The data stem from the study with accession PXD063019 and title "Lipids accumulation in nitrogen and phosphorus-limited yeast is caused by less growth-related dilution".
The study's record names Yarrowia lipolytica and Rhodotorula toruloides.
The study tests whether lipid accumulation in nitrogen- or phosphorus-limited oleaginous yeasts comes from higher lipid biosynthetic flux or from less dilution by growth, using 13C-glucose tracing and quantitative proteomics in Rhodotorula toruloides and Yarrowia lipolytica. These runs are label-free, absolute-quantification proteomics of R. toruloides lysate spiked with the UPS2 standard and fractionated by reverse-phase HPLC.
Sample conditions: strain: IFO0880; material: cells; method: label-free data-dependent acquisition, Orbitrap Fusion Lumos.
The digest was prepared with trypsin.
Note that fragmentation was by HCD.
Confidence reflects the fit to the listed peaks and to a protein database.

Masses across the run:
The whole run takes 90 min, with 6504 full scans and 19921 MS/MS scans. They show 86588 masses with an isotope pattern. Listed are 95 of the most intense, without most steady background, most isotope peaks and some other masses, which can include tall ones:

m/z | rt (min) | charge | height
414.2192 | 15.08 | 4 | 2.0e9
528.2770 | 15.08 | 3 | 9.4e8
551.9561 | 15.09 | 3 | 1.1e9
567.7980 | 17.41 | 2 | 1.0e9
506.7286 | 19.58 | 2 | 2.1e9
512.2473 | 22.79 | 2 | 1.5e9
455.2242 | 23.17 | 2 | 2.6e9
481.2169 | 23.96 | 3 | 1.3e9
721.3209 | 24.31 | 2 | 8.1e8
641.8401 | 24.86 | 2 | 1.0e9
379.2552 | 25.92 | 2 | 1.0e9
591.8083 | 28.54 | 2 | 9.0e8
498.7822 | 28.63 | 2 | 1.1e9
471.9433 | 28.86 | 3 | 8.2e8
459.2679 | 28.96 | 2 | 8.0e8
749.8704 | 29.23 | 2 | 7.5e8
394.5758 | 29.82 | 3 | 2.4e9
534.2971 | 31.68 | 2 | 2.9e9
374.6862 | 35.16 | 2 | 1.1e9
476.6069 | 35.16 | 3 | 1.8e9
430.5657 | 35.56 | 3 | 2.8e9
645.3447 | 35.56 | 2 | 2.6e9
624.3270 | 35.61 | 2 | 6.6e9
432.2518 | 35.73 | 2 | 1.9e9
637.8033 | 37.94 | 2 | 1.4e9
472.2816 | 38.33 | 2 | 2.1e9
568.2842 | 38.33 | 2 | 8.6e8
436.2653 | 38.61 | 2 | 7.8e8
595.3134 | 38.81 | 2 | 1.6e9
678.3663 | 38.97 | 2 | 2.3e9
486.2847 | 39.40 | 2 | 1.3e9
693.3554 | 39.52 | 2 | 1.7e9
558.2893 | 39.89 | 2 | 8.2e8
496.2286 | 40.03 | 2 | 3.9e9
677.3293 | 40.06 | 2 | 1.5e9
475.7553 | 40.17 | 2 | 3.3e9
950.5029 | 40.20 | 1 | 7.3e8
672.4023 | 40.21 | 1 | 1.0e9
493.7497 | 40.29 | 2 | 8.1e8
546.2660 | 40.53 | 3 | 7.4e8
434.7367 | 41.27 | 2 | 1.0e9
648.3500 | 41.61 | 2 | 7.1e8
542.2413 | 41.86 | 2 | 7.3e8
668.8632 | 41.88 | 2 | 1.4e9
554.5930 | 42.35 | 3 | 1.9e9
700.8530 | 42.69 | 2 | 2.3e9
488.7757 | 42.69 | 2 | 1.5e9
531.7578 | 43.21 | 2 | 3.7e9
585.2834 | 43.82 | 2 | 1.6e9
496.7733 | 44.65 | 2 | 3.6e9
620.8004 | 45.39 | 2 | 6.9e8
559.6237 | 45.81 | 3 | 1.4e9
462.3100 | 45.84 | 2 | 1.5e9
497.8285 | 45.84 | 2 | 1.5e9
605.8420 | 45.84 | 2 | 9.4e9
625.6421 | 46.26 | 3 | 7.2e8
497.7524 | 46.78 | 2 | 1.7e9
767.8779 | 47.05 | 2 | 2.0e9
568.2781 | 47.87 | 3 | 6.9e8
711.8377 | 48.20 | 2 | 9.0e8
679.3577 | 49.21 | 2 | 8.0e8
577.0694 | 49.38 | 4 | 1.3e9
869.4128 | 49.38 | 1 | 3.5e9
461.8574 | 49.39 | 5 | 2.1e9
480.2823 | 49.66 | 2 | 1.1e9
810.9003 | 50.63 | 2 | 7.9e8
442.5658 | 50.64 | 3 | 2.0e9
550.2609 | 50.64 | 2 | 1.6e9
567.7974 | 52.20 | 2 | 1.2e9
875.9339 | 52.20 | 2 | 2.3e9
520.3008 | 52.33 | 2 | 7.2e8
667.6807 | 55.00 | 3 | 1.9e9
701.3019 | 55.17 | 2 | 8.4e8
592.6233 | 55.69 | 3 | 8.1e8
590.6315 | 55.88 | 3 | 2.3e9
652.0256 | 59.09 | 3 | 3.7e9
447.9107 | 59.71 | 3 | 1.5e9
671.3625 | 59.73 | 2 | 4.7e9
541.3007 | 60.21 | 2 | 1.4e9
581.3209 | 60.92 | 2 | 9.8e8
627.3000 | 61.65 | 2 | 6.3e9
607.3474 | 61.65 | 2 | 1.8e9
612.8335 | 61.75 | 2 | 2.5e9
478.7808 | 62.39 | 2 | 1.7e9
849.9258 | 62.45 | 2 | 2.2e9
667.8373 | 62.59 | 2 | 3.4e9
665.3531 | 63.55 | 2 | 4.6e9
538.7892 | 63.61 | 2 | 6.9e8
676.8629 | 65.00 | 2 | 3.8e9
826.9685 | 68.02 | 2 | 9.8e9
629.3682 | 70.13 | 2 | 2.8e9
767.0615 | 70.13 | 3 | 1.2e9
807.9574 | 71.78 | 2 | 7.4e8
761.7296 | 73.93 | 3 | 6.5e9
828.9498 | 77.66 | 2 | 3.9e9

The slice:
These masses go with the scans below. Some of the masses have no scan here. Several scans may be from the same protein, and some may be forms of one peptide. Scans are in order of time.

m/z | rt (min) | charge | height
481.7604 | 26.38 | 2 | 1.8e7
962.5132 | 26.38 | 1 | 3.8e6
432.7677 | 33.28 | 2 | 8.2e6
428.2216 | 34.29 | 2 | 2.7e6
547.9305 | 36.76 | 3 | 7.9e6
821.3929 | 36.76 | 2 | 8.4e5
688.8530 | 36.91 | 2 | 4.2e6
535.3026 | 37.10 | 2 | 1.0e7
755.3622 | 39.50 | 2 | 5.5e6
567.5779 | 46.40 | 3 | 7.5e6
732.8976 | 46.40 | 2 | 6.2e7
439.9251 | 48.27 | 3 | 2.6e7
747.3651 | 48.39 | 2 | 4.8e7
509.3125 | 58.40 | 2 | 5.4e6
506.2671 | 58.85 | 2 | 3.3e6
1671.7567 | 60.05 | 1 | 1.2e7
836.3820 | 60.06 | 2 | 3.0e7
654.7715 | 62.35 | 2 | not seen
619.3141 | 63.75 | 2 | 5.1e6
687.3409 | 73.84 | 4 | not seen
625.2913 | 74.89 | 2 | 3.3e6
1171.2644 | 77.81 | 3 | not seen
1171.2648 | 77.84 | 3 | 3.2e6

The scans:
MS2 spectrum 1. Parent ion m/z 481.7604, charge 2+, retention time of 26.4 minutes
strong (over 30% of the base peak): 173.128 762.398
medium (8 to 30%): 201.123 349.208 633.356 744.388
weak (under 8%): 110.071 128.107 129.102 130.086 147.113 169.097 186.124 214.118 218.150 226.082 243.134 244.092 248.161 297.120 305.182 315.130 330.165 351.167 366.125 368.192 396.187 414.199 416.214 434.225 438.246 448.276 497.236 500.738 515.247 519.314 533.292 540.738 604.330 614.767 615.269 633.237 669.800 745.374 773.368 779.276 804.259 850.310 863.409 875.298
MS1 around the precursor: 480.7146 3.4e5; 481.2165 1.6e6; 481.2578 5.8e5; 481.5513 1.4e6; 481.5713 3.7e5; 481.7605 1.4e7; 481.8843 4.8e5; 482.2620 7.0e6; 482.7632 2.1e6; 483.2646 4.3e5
Labelled peaks:
* 147.113 = y1
* 248.161 = y2
* 349.208 = y3
* 448.276 = y4
* 519.314 = y5
* 633.356 = y6
* 762.398 = y7
* 438.246 = y8^2+
* 201.123 = b2
* 330.165 = b3
* 515.247 = b5
* 129.102 = y1-H2O
* 130.086 = y1-NH3
* 744.388 = y7-H2O
* 745.374 = y7-NH3
* 497.236 = b5-H2O
* 173.128 = a2
* 226.082 = int. EN-H2O
* 243.134 = int. IE
* 244.092 = int. EN
* 297.120 = int. ENA-H2O
* 315.130 = int. ENA
* 414.199 = int. ENAV
Peptide call: SIENAVTTK
Chance of being right: 0.99
Source protein: BY PROTMAP: gi|342320658|gb|EGU12597.1| Ribosomal processing [Rhodotorula glutinis ATCC 204091] (FGENESH: predicted gene_1.172, A0A0K3CB04)

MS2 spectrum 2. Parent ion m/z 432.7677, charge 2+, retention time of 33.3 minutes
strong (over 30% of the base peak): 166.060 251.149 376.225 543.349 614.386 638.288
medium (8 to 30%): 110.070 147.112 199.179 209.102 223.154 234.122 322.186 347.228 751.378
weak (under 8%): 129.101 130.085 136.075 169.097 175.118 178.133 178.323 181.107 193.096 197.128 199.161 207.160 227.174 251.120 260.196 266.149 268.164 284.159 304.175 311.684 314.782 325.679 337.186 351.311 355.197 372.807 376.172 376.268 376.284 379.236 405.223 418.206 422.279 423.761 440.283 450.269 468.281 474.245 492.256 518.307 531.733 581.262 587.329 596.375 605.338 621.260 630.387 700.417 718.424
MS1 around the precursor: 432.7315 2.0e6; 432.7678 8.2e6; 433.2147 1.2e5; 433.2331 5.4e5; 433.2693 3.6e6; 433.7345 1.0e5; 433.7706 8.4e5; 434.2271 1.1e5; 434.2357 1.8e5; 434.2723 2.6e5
Labelled peaks:
* 147.112 = y1
* 260.196 = y2
* 347.228 = y3
* 543.349 = y5
* 614.386 = y6
* 376.225 = y7^2+
* 251.149 = b2
* 322.186 = b3
* 518.307 = b5
* 605.338 = b6
* 718.424 = b7
* 129.101 = y1-H2O
* 130.085 = y1-NH3
* 596.375 = y6-H2O
* 304.175 = b3-H2O
* 587.329 = b6-H2O
* 700.417 = b7-H2O
* 223.154 = a2
* 423.761 = prec-H2O^2+
* 169.097 = int. AP
* 181.107 = int. HA-CO
* 197.128 = int. PV
* 209.102 = int. HA
* 266.149 = int. PVS-H2O
* 268.164 = int. APV
* 284.159 = int. PVS
* 355.197 = int. APVS
* 405.223 = int. HAPV
* 110.070 = H immonium
Peptide call: IHAPVSIK
Chance of being right: 0.99
Source protein: LYR motif-containing protein Cup1-like N-terminal domain-containing protein (AAT19DRAFT_14053, A0A2T0AAK0)

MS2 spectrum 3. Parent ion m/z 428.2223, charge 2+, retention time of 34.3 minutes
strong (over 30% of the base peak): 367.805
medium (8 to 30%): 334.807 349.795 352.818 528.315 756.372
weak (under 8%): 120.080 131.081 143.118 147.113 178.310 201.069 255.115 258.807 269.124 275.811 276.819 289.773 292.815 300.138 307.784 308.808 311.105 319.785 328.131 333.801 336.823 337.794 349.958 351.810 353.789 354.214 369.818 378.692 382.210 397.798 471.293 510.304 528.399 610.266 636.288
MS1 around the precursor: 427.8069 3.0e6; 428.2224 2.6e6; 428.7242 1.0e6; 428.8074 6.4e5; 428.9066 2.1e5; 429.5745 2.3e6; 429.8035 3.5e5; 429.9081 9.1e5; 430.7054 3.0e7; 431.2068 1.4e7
Labelled peaks:
* 147.113 = y1
* 471.293 = y5
* 528.315 = y6
* 756.372 = y7
* 378.692 = y7^2+
* 328.131 = b2
* 300.138 = a2
* 269.124 = int. GPGG
Peptide call: VC(nem)GPGGIK
Chance of being right: 0.95
Source protein: BY PROTMAP: gi|342320658|gb|EGU12597.1| Ribosomal processing [Rhodotorula glutinis ATCC 204091] (FGENESH: predicted gene_1.172, A0A0K3CB04)

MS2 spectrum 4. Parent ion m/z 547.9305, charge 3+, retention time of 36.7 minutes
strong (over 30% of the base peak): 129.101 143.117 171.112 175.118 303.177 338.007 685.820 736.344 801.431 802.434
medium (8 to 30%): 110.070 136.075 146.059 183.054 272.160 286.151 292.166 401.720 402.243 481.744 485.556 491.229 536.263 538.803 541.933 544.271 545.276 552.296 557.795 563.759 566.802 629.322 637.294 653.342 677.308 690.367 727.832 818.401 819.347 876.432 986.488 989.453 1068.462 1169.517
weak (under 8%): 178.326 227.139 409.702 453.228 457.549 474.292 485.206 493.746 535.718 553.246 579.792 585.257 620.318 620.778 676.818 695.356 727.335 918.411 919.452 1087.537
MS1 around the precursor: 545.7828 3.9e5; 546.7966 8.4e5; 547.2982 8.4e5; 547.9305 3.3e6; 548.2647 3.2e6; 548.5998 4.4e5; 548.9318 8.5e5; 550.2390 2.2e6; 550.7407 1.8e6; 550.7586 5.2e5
Labelled peaks:
* 175.118 = y1
* 303.177 = y2
* 402.243 = y3
* 553.246 = y4
* 819.347 = y6
* 918.411 = y7
* 989.453 = y8
* 563.759 = y9^2+
* 637.294 = y10^2+
* 685.820 = y11^2+
* 457.549 = y11^3+
* 736.344 = y12^2+
* 491.229 = y12^3+
* 171.112 = b2
* 272.160 = b3
* 653.342 = b6
* 545.276 = b10^2+
* 620.778 = b11^2+
* 286.151 = y2-NH3
* 676.818 = y11-H2O^2+
* 677.308 = y11-NH3^2+
* 727.335 = y12-H2O^2+
* 727.832 = y12-NH3^2+
* 536.263 = b10-H2O^2+
* 143.117 = a2
* 541.933 = prec-H2O^3+
* 453.228 = int. PFHA
* 552.296 = int. PFHAV
* 110.070 = H immonium
Peptide call: AVTPFHAVHEC(triox)VQR
Chance of being right: 0.90
Source protein: aspartyl aminopeptidase (FGENESH: predicted gene_9.382, A0A0K3CL40)

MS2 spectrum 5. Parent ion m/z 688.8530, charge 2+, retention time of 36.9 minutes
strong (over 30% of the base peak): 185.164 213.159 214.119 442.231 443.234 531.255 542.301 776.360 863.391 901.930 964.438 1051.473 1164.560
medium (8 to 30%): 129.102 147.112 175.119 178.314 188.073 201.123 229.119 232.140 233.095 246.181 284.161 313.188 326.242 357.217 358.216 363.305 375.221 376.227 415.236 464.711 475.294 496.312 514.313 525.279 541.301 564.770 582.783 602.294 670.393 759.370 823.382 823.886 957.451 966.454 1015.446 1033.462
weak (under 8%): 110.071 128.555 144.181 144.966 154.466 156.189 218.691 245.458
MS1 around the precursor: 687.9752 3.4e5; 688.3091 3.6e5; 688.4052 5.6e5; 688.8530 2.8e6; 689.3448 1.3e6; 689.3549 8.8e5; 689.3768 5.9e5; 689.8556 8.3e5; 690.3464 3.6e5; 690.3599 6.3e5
Labelled peaks:
* 175.119 = y1
* 232.140 = y2
* 531.255 = y5
* 602.294 = y6
* 776.360 = y8
* 863.391 = y9
* 964.438 = y10
* 1051.473 = y11
* 1164.560 = y12
* 582.783 = y12^2+
* 213.159 = b2
* 326.242 = b3
* 1033.462 = y11-H2O
* 496.312 = b5-H2O
* 185.164 = a2
* 201.123 = int. LS
Peptide call: LVLSTSSSAPSDGR
Chance of being right: 0.99
Source protein: aspartyl aminopeptidase (FGENESH: predicted gene_9.382, A0A0K3CL40)

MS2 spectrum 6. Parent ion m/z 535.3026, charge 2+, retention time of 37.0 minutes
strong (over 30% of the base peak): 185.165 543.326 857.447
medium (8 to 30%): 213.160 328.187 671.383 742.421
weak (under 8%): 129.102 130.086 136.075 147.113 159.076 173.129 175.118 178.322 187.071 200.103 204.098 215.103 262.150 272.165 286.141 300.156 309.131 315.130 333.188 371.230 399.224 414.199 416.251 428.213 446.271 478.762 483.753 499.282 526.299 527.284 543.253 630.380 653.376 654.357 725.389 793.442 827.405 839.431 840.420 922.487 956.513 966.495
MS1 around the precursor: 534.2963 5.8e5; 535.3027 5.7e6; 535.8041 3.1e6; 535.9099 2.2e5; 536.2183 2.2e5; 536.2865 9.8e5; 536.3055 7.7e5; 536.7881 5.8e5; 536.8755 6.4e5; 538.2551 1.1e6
Labelled peaks:
* 175.118 = y1
* 262.150 = y2
* 333.188 = y3
* 446.271 = y4
* 543.326 = y5
* 272.165 = y5^2+
* 671.383 = y6
* 742.421 = y7
* 857.447 = y8
* 956.513 = y9
* 478.762 = y9^2+
* 213.160 = b2
* 328.187 = b3
* 399.224 = b4
* 527.284 = b5
* 653.376 = y6-H2O
* 654.357 = y6-NH3
* 725.389 = y7-NH3
* 839.431 = y8-H2O
* 840.420 = y8-NH3
* 185.165 = a2
* 371.230 = a4
* 526.299 = prec-H2O^2+
* 159.076 = int. AS
* 187.071 = int. DA
* 200.103 = int. AQ
* 215.103 = int. VD
* 286.141 = int. VDA
* 315.130 = int. DAQ
* 414.199 = int. VDAQ
Peptide call: LVDAQPLASR
Chance of being right: 0.90
Other possibilities: LVDAQPLTGR (confidence 0.05)
Another sequence also explains some of the peaks.
Source protein: RHTO0S01e06876g1_1 (RHTO0S_01e06876g, A0A061ADX5)

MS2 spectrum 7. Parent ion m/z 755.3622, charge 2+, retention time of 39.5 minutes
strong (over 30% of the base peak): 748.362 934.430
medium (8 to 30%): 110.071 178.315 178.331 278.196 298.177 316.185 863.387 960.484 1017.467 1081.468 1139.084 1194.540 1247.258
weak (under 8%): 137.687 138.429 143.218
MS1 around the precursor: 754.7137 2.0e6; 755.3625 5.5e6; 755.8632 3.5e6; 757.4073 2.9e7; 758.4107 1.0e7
Labelled peaks:
* 748.362 = y8
* 863.387 = y9
* 934.430 = y10
* 1081.468 = y11
* 1194.540 = y12
* 316.185 = b3
* 1017.467 = y11-CH4SO
* 298.177 = b3-H2O
Peptide call: TTLLM(ox)ADPGSSSASR
Chance of being right: 0.90
Source protein: BY PROTMAP: gi|342320658|gb|EGU12597.1| Ribosomal processing [Rhodotorula glutinis ATCC 204091] (FGENESH: predicted gene_1.172, A0A0K3CB04)

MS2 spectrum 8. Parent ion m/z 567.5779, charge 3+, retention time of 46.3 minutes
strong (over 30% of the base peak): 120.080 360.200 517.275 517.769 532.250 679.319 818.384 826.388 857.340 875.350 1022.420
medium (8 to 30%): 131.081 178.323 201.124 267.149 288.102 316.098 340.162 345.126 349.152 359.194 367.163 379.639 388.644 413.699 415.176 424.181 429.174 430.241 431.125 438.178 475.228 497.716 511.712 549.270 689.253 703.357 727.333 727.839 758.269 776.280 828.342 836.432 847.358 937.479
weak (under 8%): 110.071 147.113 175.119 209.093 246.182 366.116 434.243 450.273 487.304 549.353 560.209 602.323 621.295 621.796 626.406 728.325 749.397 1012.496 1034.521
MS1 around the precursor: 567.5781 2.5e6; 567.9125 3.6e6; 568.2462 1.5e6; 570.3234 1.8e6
Labelled peaks:
* 175.119 = y1
* 360.200 = y3
* 475.228 = y4
* 532.250 = y5
* 679.319 = y6
* 340.162 = y6^2+
* 826.388 = y7
* 413.699 = y7^2+
* 1012.496 = y9
* 560.209 = b4
* 689.253 = b5
* 345.126 = b5^2+
* 776.280 = b6
* 388.644 = b6^2+
* 875.350 = b7
* 438.178 = b7^2+
* 1022.420 = b8
* 511.712 = b8^2+
* 727.839 = y13-H2O^2+
* 728.325 = y13-NH3^2+
* 758.269 = b6-H2O
* 379.639 = b6-H2O^2+
* 857.340 = b7-H2O
* 429.174 = b7-H2O^2+
* 847.358 = a7
* 110.071 = H immonium
* 120.080 = F immonium
Peptide call: C(nem)GHHESVFFGDQGR
Chance of being right: 0.99
Source protein: DNA-directed RNA polymerase subunit (RHTO0S_18e02322g, A0A061BKR7)

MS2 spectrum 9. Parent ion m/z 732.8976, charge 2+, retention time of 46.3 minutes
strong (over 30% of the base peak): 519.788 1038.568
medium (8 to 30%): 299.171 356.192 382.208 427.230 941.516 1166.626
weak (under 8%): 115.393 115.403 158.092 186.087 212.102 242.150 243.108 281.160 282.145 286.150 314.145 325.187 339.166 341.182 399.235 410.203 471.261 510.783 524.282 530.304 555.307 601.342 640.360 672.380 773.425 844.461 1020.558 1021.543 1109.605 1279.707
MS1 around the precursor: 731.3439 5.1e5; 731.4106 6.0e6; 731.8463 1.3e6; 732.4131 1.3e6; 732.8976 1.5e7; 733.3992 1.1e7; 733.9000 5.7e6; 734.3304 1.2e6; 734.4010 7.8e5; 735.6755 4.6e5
Labelled peaks:
* 530.304 = y6
* 601.342 = y7
* 672.380 = y8
* 773.425 = y9
* 844.461 = y10
* 941.516 = y11
* 471.261 = y11^2+
* 1038.568 = y12
* 519.788 = y12^2+
* 1109.605 = y13
* 555.307 = y13^2+
* 1166.626 = y14
* 1279.707 = y15
* 640.360 = y15^2+
* 186.087 = b2
* 299.171 = b3
* 356.192 = b4
* 427.230 = b5
* 524.282 = b6
* 1020.558 = y12-H2O
* 1021.543 = y12-NH3
* 510.783 = y12-H2O^2+
* 281.160 = b3-H2O
* 282.145 = b3-NH3
* 339.166 = b4-NH3
* 410.203 = b5-NH3
* 158.092 = a2
* 399.235 = a5
* 242.150 = int. ALG
* 341.182 = int. PATA
Peptide call: NALGAPPATAAGAGLGR
Chance of being right: 0.99
Source protein: Muniscin C-terminal mu homology domain-domain containing protein (AAT19DRAFT_10565, A0A2S9ZZ47)

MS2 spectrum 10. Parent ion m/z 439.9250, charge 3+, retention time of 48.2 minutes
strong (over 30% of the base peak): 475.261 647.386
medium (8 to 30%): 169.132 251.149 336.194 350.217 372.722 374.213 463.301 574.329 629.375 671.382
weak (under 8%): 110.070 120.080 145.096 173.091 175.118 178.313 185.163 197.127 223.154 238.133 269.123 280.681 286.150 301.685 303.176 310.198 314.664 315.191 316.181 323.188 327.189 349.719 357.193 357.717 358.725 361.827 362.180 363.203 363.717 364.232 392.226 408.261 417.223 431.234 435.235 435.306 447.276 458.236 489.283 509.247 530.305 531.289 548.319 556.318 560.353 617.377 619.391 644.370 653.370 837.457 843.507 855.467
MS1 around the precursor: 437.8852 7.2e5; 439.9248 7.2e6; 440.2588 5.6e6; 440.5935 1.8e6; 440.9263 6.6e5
Labelled peaks: none made
Peptide call: no peptide assigned

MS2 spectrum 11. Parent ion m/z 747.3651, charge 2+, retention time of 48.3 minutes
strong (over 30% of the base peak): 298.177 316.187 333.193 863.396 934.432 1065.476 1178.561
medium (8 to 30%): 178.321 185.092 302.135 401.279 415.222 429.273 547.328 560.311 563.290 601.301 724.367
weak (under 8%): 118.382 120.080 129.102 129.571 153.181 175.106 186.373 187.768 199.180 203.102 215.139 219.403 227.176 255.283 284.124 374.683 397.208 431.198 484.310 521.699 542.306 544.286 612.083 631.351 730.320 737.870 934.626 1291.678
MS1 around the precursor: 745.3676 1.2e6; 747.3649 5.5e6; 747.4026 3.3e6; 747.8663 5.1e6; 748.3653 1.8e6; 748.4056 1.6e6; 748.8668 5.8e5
Relative to scan 7, this peptide measures about 15.99 Da lighter. The peaks in common include scan 7's b3, y9 and y10. Moved by the same mass: that scan's y11 to 1065.476, y12 to 1178.561.
Labelled peaks:
* 333.193 = y3
* 374.683 = y8^2+
* 863.396 = y9
* 934.432 = y10
* 1065.476 = y11
* 1178.561 = y12
* 203.102 = b2
* 316.187 = b3
* 429.273 = b4
* 560.311 = b5
* 631.351 = b6
* 185.092 = b2-H2O
* 298.177 = b3-H2O
* 542.306 = b5-H2O
* 175.106 = a2
* 401.279 = a4
* 199.180 = int. LL-CO
* 215.139 = int. TL
* 227.176 = int. LL
* 284.124 = int. ADP
* 431.198 = int. LMAD
Peptide call: TTLLMADPGSSSASR
Chance of being right: 0.99
Source protein: BY PROTMAP: gi|342320658|gb|EGU12597.1| Ribosomal processing [Rhodotorula glutinis ATCC 204091] (FGENESH: predicted gene_1.172, A0A0K3CB04)

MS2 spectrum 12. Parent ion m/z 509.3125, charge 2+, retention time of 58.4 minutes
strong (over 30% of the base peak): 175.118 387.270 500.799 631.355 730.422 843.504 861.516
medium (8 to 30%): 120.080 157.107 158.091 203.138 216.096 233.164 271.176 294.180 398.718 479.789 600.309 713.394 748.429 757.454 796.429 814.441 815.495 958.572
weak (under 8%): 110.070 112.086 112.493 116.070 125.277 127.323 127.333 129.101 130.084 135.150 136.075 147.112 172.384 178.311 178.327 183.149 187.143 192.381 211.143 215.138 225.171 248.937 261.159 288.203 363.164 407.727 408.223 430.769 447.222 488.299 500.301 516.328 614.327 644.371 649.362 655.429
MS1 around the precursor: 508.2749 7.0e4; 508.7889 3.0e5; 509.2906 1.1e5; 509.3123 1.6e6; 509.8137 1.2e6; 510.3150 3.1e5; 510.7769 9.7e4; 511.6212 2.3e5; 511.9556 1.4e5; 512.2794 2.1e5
Labelled peaks:
* 175.118 = y1
* 288.203 = y2
* 387.270 = y3
* 649.362 = y5
* 748.429 = y6
* 861.516 = y7
* 516.328 = b4
* 631.355 = b5
* 730.422 = b6
* 843.504 = b7
* 157.107 = y1-H2O
* 158.091 = y1-NH3
* 271.176 = y2-NH3
* 614.327 = b5-NH3
* 713.394 = b6-NH3
* 500.301 = prec-H2O^2+
* 500.799 = prec-NH3^2+
* 112.086 = R-NH3 immonium
* 120.080 = F immonium
Peptide call: RIVFDVLR
Chance of being right: 0.99
Source protein: Nucleolar protein 8 (Rt10032_c11g4447, A0A511KJ89)

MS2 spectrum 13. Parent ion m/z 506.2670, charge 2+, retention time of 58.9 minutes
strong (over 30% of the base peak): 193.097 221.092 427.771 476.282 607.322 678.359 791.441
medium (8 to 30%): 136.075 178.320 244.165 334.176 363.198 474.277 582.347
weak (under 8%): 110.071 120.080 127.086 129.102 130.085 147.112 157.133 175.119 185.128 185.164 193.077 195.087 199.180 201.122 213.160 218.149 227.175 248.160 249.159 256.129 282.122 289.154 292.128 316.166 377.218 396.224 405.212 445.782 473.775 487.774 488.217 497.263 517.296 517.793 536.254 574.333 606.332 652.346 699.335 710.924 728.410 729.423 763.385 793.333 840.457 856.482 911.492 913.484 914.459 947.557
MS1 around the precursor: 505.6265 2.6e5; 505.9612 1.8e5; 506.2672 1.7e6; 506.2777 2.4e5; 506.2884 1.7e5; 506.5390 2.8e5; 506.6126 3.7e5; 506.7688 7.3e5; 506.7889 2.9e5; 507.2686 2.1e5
Labelled peaks:
* 175.119 = y1
* 363.198 = y3
* 476.282 = y4
* 607.322 = y5
* 678.359 = y6
* 791.441 = y7
* 396.224 = y7^2+
* 221.092 = b2
* 334.176 = b3
* 405.212 = b4
* 536.254 = b5
* 316.166 = b3-H2O
* 193.097 = a2
* 377.218 = a4
* 497.263 = prec-H2O^2+
* 157.133 = int. LA-CO
* 185.128 = int. LA
* 201.122 = int. LS
* 136.075 = Y immonium
Peptide call: GYLAMLSTR
Chance of being right: 0.99
Source protein: RHTO0S13e05556g1_1 (RHTO0S_13e05556g, A0A061BAW7)

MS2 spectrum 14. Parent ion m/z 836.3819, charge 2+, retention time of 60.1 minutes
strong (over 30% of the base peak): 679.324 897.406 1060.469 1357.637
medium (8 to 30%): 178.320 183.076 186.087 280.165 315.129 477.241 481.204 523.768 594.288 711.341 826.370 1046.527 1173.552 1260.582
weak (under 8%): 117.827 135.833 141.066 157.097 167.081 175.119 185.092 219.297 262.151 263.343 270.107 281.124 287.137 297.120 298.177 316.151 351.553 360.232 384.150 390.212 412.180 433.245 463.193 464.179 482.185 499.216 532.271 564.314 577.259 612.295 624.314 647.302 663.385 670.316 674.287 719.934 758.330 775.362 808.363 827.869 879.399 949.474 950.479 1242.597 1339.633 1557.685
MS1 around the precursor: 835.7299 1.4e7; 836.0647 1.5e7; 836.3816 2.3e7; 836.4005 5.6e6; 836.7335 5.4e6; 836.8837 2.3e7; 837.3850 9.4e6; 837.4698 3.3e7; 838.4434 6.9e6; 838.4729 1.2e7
Labelled peaks:
* 175.119 = y1
* 262.151 = y2
* 390.212 = y3
* 477.241 = y4
* 624.314 = y5
* 711.341 = y6
* 826.370 = y7
* 897.406 = y8
* 1060.469 = y9
* 1173.552 = y10
* 1260.582 = y11
* 1357.637 = y12
* 679.324 = y12^2+
* 315.129 = b3
* 412.180 = b4
* 499.216 = b5
* 612.295 = b6
* 775.362 = b7
* 808.363 = y7-H2O
* 879.399 = y8-H2O
* 1339.633 = y12-H2O
* 670.316 = y12-H2O^2+
* 183.076 = b2-H2O
* 297.120 = b3-H2O
* 481.204 = b5-H2O
* 482.185 = b5-NH3
* 594.288 = b6-H2O
* 758.330 = b7-NH3
* 287.137 = a3
* 827.869 = prec-NH3^2+
* 157.097 = int. PS-CO
* 167.081 = int. PS-H2O
* 185.092 = int. PS
* 186.087 = int. AN
* 280.165 = int. PSL-H2O
* 298.177 = int. PSL
* 647.302 = int. PSLYAD
Peptide call: (ac)-SANPSLYADSFSQSR
Chance of being right: 0.99
Source protein: Muniscin C-terminal mu homology domain-domain containing protein (AAT19DRAFT_10565, A0A2S9ZZ47)

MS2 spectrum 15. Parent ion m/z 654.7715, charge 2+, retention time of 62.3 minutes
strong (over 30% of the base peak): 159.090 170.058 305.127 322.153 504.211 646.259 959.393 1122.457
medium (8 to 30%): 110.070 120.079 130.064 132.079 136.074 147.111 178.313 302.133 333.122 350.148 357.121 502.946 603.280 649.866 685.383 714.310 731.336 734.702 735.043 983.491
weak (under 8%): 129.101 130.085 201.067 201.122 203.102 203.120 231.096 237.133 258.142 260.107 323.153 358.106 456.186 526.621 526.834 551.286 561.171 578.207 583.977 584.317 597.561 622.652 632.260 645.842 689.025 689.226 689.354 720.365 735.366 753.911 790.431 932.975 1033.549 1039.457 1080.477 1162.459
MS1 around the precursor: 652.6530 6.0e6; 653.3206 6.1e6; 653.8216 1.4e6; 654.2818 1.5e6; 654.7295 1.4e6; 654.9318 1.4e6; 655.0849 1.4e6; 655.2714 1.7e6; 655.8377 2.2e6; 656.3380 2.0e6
Labelled peaks:
* 147.111 = y1
* 504.211 = y3
* 603.280 = y4
* 731.336 = y5
* 959.393 = y6
* 1122.457 = y7
* 350.148 = b2
* 578.207 = b3
* 129.101 = y1-H2O
* 130.085 = y1-NH3
* 258.142 = y2-H2O
* 714.310 = y5-NH3
* 322.153 = a2
* 646.259 = prec-NH3^2+
* 357.121 = int. C(nem)Q
* 358.106 = int. C(nem)E
* 456.186 = int. C(nem)QV
* 136.074 = Y immonium
* 159.090 = W immonium
Peptide call: WYC(nem)QVC(nem)EK
Chance of being right: 0.99
Source protein: DNA/RNA-binding protein Kin17 containing protein (Rt10032_c12g4823, A0A511KLQ5)

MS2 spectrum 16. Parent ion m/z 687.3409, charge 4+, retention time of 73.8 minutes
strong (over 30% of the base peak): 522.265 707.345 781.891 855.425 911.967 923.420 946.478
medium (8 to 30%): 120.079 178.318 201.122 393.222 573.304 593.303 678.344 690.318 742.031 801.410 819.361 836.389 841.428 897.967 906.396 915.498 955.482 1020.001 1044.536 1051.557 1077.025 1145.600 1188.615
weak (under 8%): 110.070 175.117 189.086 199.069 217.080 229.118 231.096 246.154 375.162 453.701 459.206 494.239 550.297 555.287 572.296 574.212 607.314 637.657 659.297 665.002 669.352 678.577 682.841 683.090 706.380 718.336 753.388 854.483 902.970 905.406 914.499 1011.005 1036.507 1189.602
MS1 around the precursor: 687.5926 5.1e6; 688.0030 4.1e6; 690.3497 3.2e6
Labelled peaks: none made
Peptide call: unidentified
Part of the spectrum fits: VALEHGVTMIHPGYGFLSENAEFAR (4+), giving y1 175.117, y2 246.154, y3 393.222, y4 522.265, b5 550.297, y5 593.303, y6 707.345, y7 836.389, y8 923.420, y9 1036.507, b10 1051.557, b11 1188.615

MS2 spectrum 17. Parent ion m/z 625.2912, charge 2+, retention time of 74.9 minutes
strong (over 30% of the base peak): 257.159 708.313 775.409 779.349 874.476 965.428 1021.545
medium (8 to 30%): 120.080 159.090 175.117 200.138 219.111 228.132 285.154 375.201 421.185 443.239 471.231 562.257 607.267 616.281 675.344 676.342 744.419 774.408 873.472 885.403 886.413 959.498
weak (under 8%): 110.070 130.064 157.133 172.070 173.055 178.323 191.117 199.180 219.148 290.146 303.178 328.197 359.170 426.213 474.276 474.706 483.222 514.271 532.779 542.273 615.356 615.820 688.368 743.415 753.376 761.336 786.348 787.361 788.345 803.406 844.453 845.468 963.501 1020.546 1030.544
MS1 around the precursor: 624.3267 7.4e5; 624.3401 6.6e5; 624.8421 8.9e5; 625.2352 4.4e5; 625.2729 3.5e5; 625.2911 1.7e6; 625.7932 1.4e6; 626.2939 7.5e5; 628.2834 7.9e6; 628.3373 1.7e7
Labelled peaks:
* 175.117 = y1
* 290.146 = y2
* 421.185 = y3
* 607.267 = y4
* 708.313 = y5
* 779.349 = y6
* 965.428 = y7
* 483.222 = y7^2+
* 172.070 = b3
* 285.154 = b4
* 471.231 = b5
* 542.273 = b6
* 761.336 = y6-H2O
* 474.706 = y7-NH3^2+
* 257.159 = a4
* 443.239 = a5
* 616.281 = prec-H2O^2+
* 228.132 = int. GGL
* 359.170 = int. WAT
* 159.090 = W immonium
Peptide call: GGGLWATWMDR
Chance of being right: 0.99
Source protein: aspartyl aminopeptidase (FGENESH: predicted gene_9.382, A0A0K3CL40)

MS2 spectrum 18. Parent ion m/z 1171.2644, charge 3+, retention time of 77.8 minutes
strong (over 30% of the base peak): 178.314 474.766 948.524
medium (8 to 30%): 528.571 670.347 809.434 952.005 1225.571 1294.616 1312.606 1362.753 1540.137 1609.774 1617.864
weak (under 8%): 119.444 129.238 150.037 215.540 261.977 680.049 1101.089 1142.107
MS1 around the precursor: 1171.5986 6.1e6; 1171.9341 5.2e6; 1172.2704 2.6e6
Labelled peaks:
* 948.524 = y10
* 474.766 = y10^2+
* 1362.753 = y14
* 1617.864 = y17
* 809.434 = y17^2+
* 952.005 = y20^2+
* 1225.571 = b12
* 1312.606 = b13
* 1609.774 = b16
* 1294.616 = b13-H2O
Peptide call: AVHTPSESAMTLSPSLPTSPASPGFIPPSPAPVAGR
Chance of being right: 0.60
Source protein: Muniscin C-terminal mu homology domain-domain containing protein (AAT19DRAFT_10565, A0A2S9ZZ47), if the peptide is right

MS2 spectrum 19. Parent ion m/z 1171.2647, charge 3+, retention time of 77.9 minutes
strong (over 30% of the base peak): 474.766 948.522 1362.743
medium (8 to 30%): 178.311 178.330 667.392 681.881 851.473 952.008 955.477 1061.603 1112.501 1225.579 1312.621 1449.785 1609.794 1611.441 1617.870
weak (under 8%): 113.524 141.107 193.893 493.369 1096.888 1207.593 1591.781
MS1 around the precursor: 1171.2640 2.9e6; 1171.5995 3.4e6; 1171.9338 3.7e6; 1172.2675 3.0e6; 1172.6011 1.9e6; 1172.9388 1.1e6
Labelled peaks:
* 667.392 = y7
* 851.473 = y9
* 948.522 = y10
* 474.766 = y10^2+
* 1061.603 = y11
* 1362.743 = y14
* 681.881 = y14^2+
* 1449.785 = y15
* 1617.870 = y17
* 952.008 = y20^2+
* 1112.501 = b11
* 1225.579 = b12
* 1312.621 = b13
* 1609.794 = b16
* 1207.593 = b12-H2O
* 1591.781 = b16-H2O
Peptide call: AVHTPSESAMTLSPSLPTSPASPGFIPPSPAPVAGR
Chance of being right: 0.90
Source protein: Muniscin C-terminal mu homology domain-domain containing protein (AAT19DRAFT_10565, A0A2S9ZZ47)

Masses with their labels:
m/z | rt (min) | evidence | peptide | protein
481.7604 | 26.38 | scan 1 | SIENAVTTK | BY PROTMAP: gi|342320658|gb|EGU12597.1| Ribosomal processing [Rhodotorula glutinis ATCC 204091] (A0A0K3CB04)
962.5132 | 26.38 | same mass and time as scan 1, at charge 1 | SIENAVTTK | BY PROTMAP: gi|342320658|gb|EGU12597.1| Ribosomal processing [Rhodotorula glutinis ATCC 204091] (A0A0K3CB04)
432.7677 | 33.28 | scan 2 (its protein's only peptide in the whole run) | IHAPVSIK | LYR motif-containing protein Cup1-like N-terminal domain-containing protein (A0A2T0AAK0) (rests on one peptide)
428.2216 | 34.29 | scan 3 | VC(nem)GPGGIK | BY PROTMAP: gi|342320658|gb|EGU12597.1| Ribosomal processing [Rhodotorula glutinis ATCC 204091] (A0A0K3CB04)
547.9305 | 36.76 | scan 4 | AVTPFHAVHEC(triox)VQR | aspartyl aminopeptidase (A0A0K3CL40)
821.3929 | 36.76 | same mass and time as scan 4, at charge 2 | AVTPFHAVHEC(triox)VQR | aspartyl aminopeptidase (A0A0K3CL40)
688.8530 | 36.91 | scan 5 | LVLSTSSSAPSDGR | aspartyl aminopeptidase (A0A0K3CL40)
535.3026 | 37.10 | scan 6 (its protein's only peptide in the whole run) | LVDAQPLASR | RHTO0S01e06876g1_1 (A0A061ADX5) (rests on one peptide)
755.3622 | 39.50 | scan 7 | TTLLM(ox)ADPGSSSASR | BY PROTMAP: gi|342320658|gb|EGU12597.1| Ribosomal processing [Rhodotorula glutinis ATCC 204091] (A0A0K3CB04)
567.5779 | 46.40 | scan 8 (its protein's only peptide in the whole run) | C(nem)GHHESVFFGDQGR | DNA-directed RNA polymerase subunit (A0A061BKR7) (rests on one peptide)
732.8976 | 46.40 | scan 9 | NALGAPPATAAGAGLGR | Muniscin C-terminal mu homology domain-domain containing protein (A0A2S9ZZ47)
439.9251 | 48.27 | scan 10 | not assigned | -
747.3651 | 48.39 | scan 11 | TTLLMADPGSSSASR | BY PROTMAP: gi|342320658|gb|EGU12597.1| Ribosomal processing [Rhodotorula glutinis ATCC 204091] (A0A0K3CB04)
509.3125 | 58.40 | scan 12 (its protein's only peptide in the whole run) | RIVFDVLR | Nucleolar protein 8 (A0A511KJ89) (rests on one peptide)
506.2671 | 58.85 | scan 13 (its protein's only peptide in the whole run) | GYLAMLSTR | RHTO0S13e05556g1_1 (A0A061BAW7) (rests on one peptide)
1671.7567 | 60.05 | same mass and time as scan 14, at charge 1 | (ac)-SANPSLYADSFSQSR | Muniscin C-terminal mu homology domain-domain containing protein (A0A2S9ZZ47)
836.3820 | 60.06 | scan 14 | (ac)-SANPSLYADSFSQSR | Muniscin C-terminal mu homology domain-domain containing protein (A0A2S9ZZ47)
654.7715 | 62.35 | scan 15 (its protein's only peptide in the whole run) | WYC(nem)QVC(nem)EK | DNA/RNA-binding protein Kin17 containing protein (A0A511KLQ5) (rests on one peptide)
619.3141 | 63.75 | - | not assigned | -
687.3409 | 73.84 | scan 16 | not assigned | -
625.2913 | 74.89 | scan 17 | GGGLWATWMDR | aspartyl aminopeptidase (A0A0K3CL40)
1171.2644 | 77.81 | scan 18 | AVHTPSESAMTLSPSLPTSPASPGFIPPSPAPVAGR (uncertain) | Muniscin C-terminal mu homology domain-domain containing protein (A0A2S9ZZ47), if the peptide is right
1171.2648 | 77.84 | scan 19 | AVHTPSESAMTLSPSLPTSPASPGFIPPSPAPVAGR | Muniscin C-terminal mu homology domain-domain containing protein (A0A2S9ZZ47)

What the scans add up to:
- Scans 1, 3, 7 and 11: 3 peptides of BY PROTMAP: gi|342320658|gb|EGU12597.1| Ribosomal processing [Rhodotorula glutinis ATCC 204091] (FGENESH: predicted gene_1.172, A0A0K3CB04). These scans cover residues 219-226, 705-719 and 1013-1021 of its 1132 residues.
- Scans 4, 5 and 17: 3 peptides of aspartyl aminopeptidase (FGENESH: predicted gene_9.382, A0A0K3CL40). These scans cover residues 23-36, 123-133 and 294-307 of its 496 residues.
- Scans 9, 14 and 19: 3 peptides of Muniscin C-terminal mu homology domain-domain containing protein (AAT19DRAFT_10565, A0A2S9ZZ47). These scans cover residues 2-16, 569-585 and 649-684 of its 974 residues. Scan 18 may belong here too.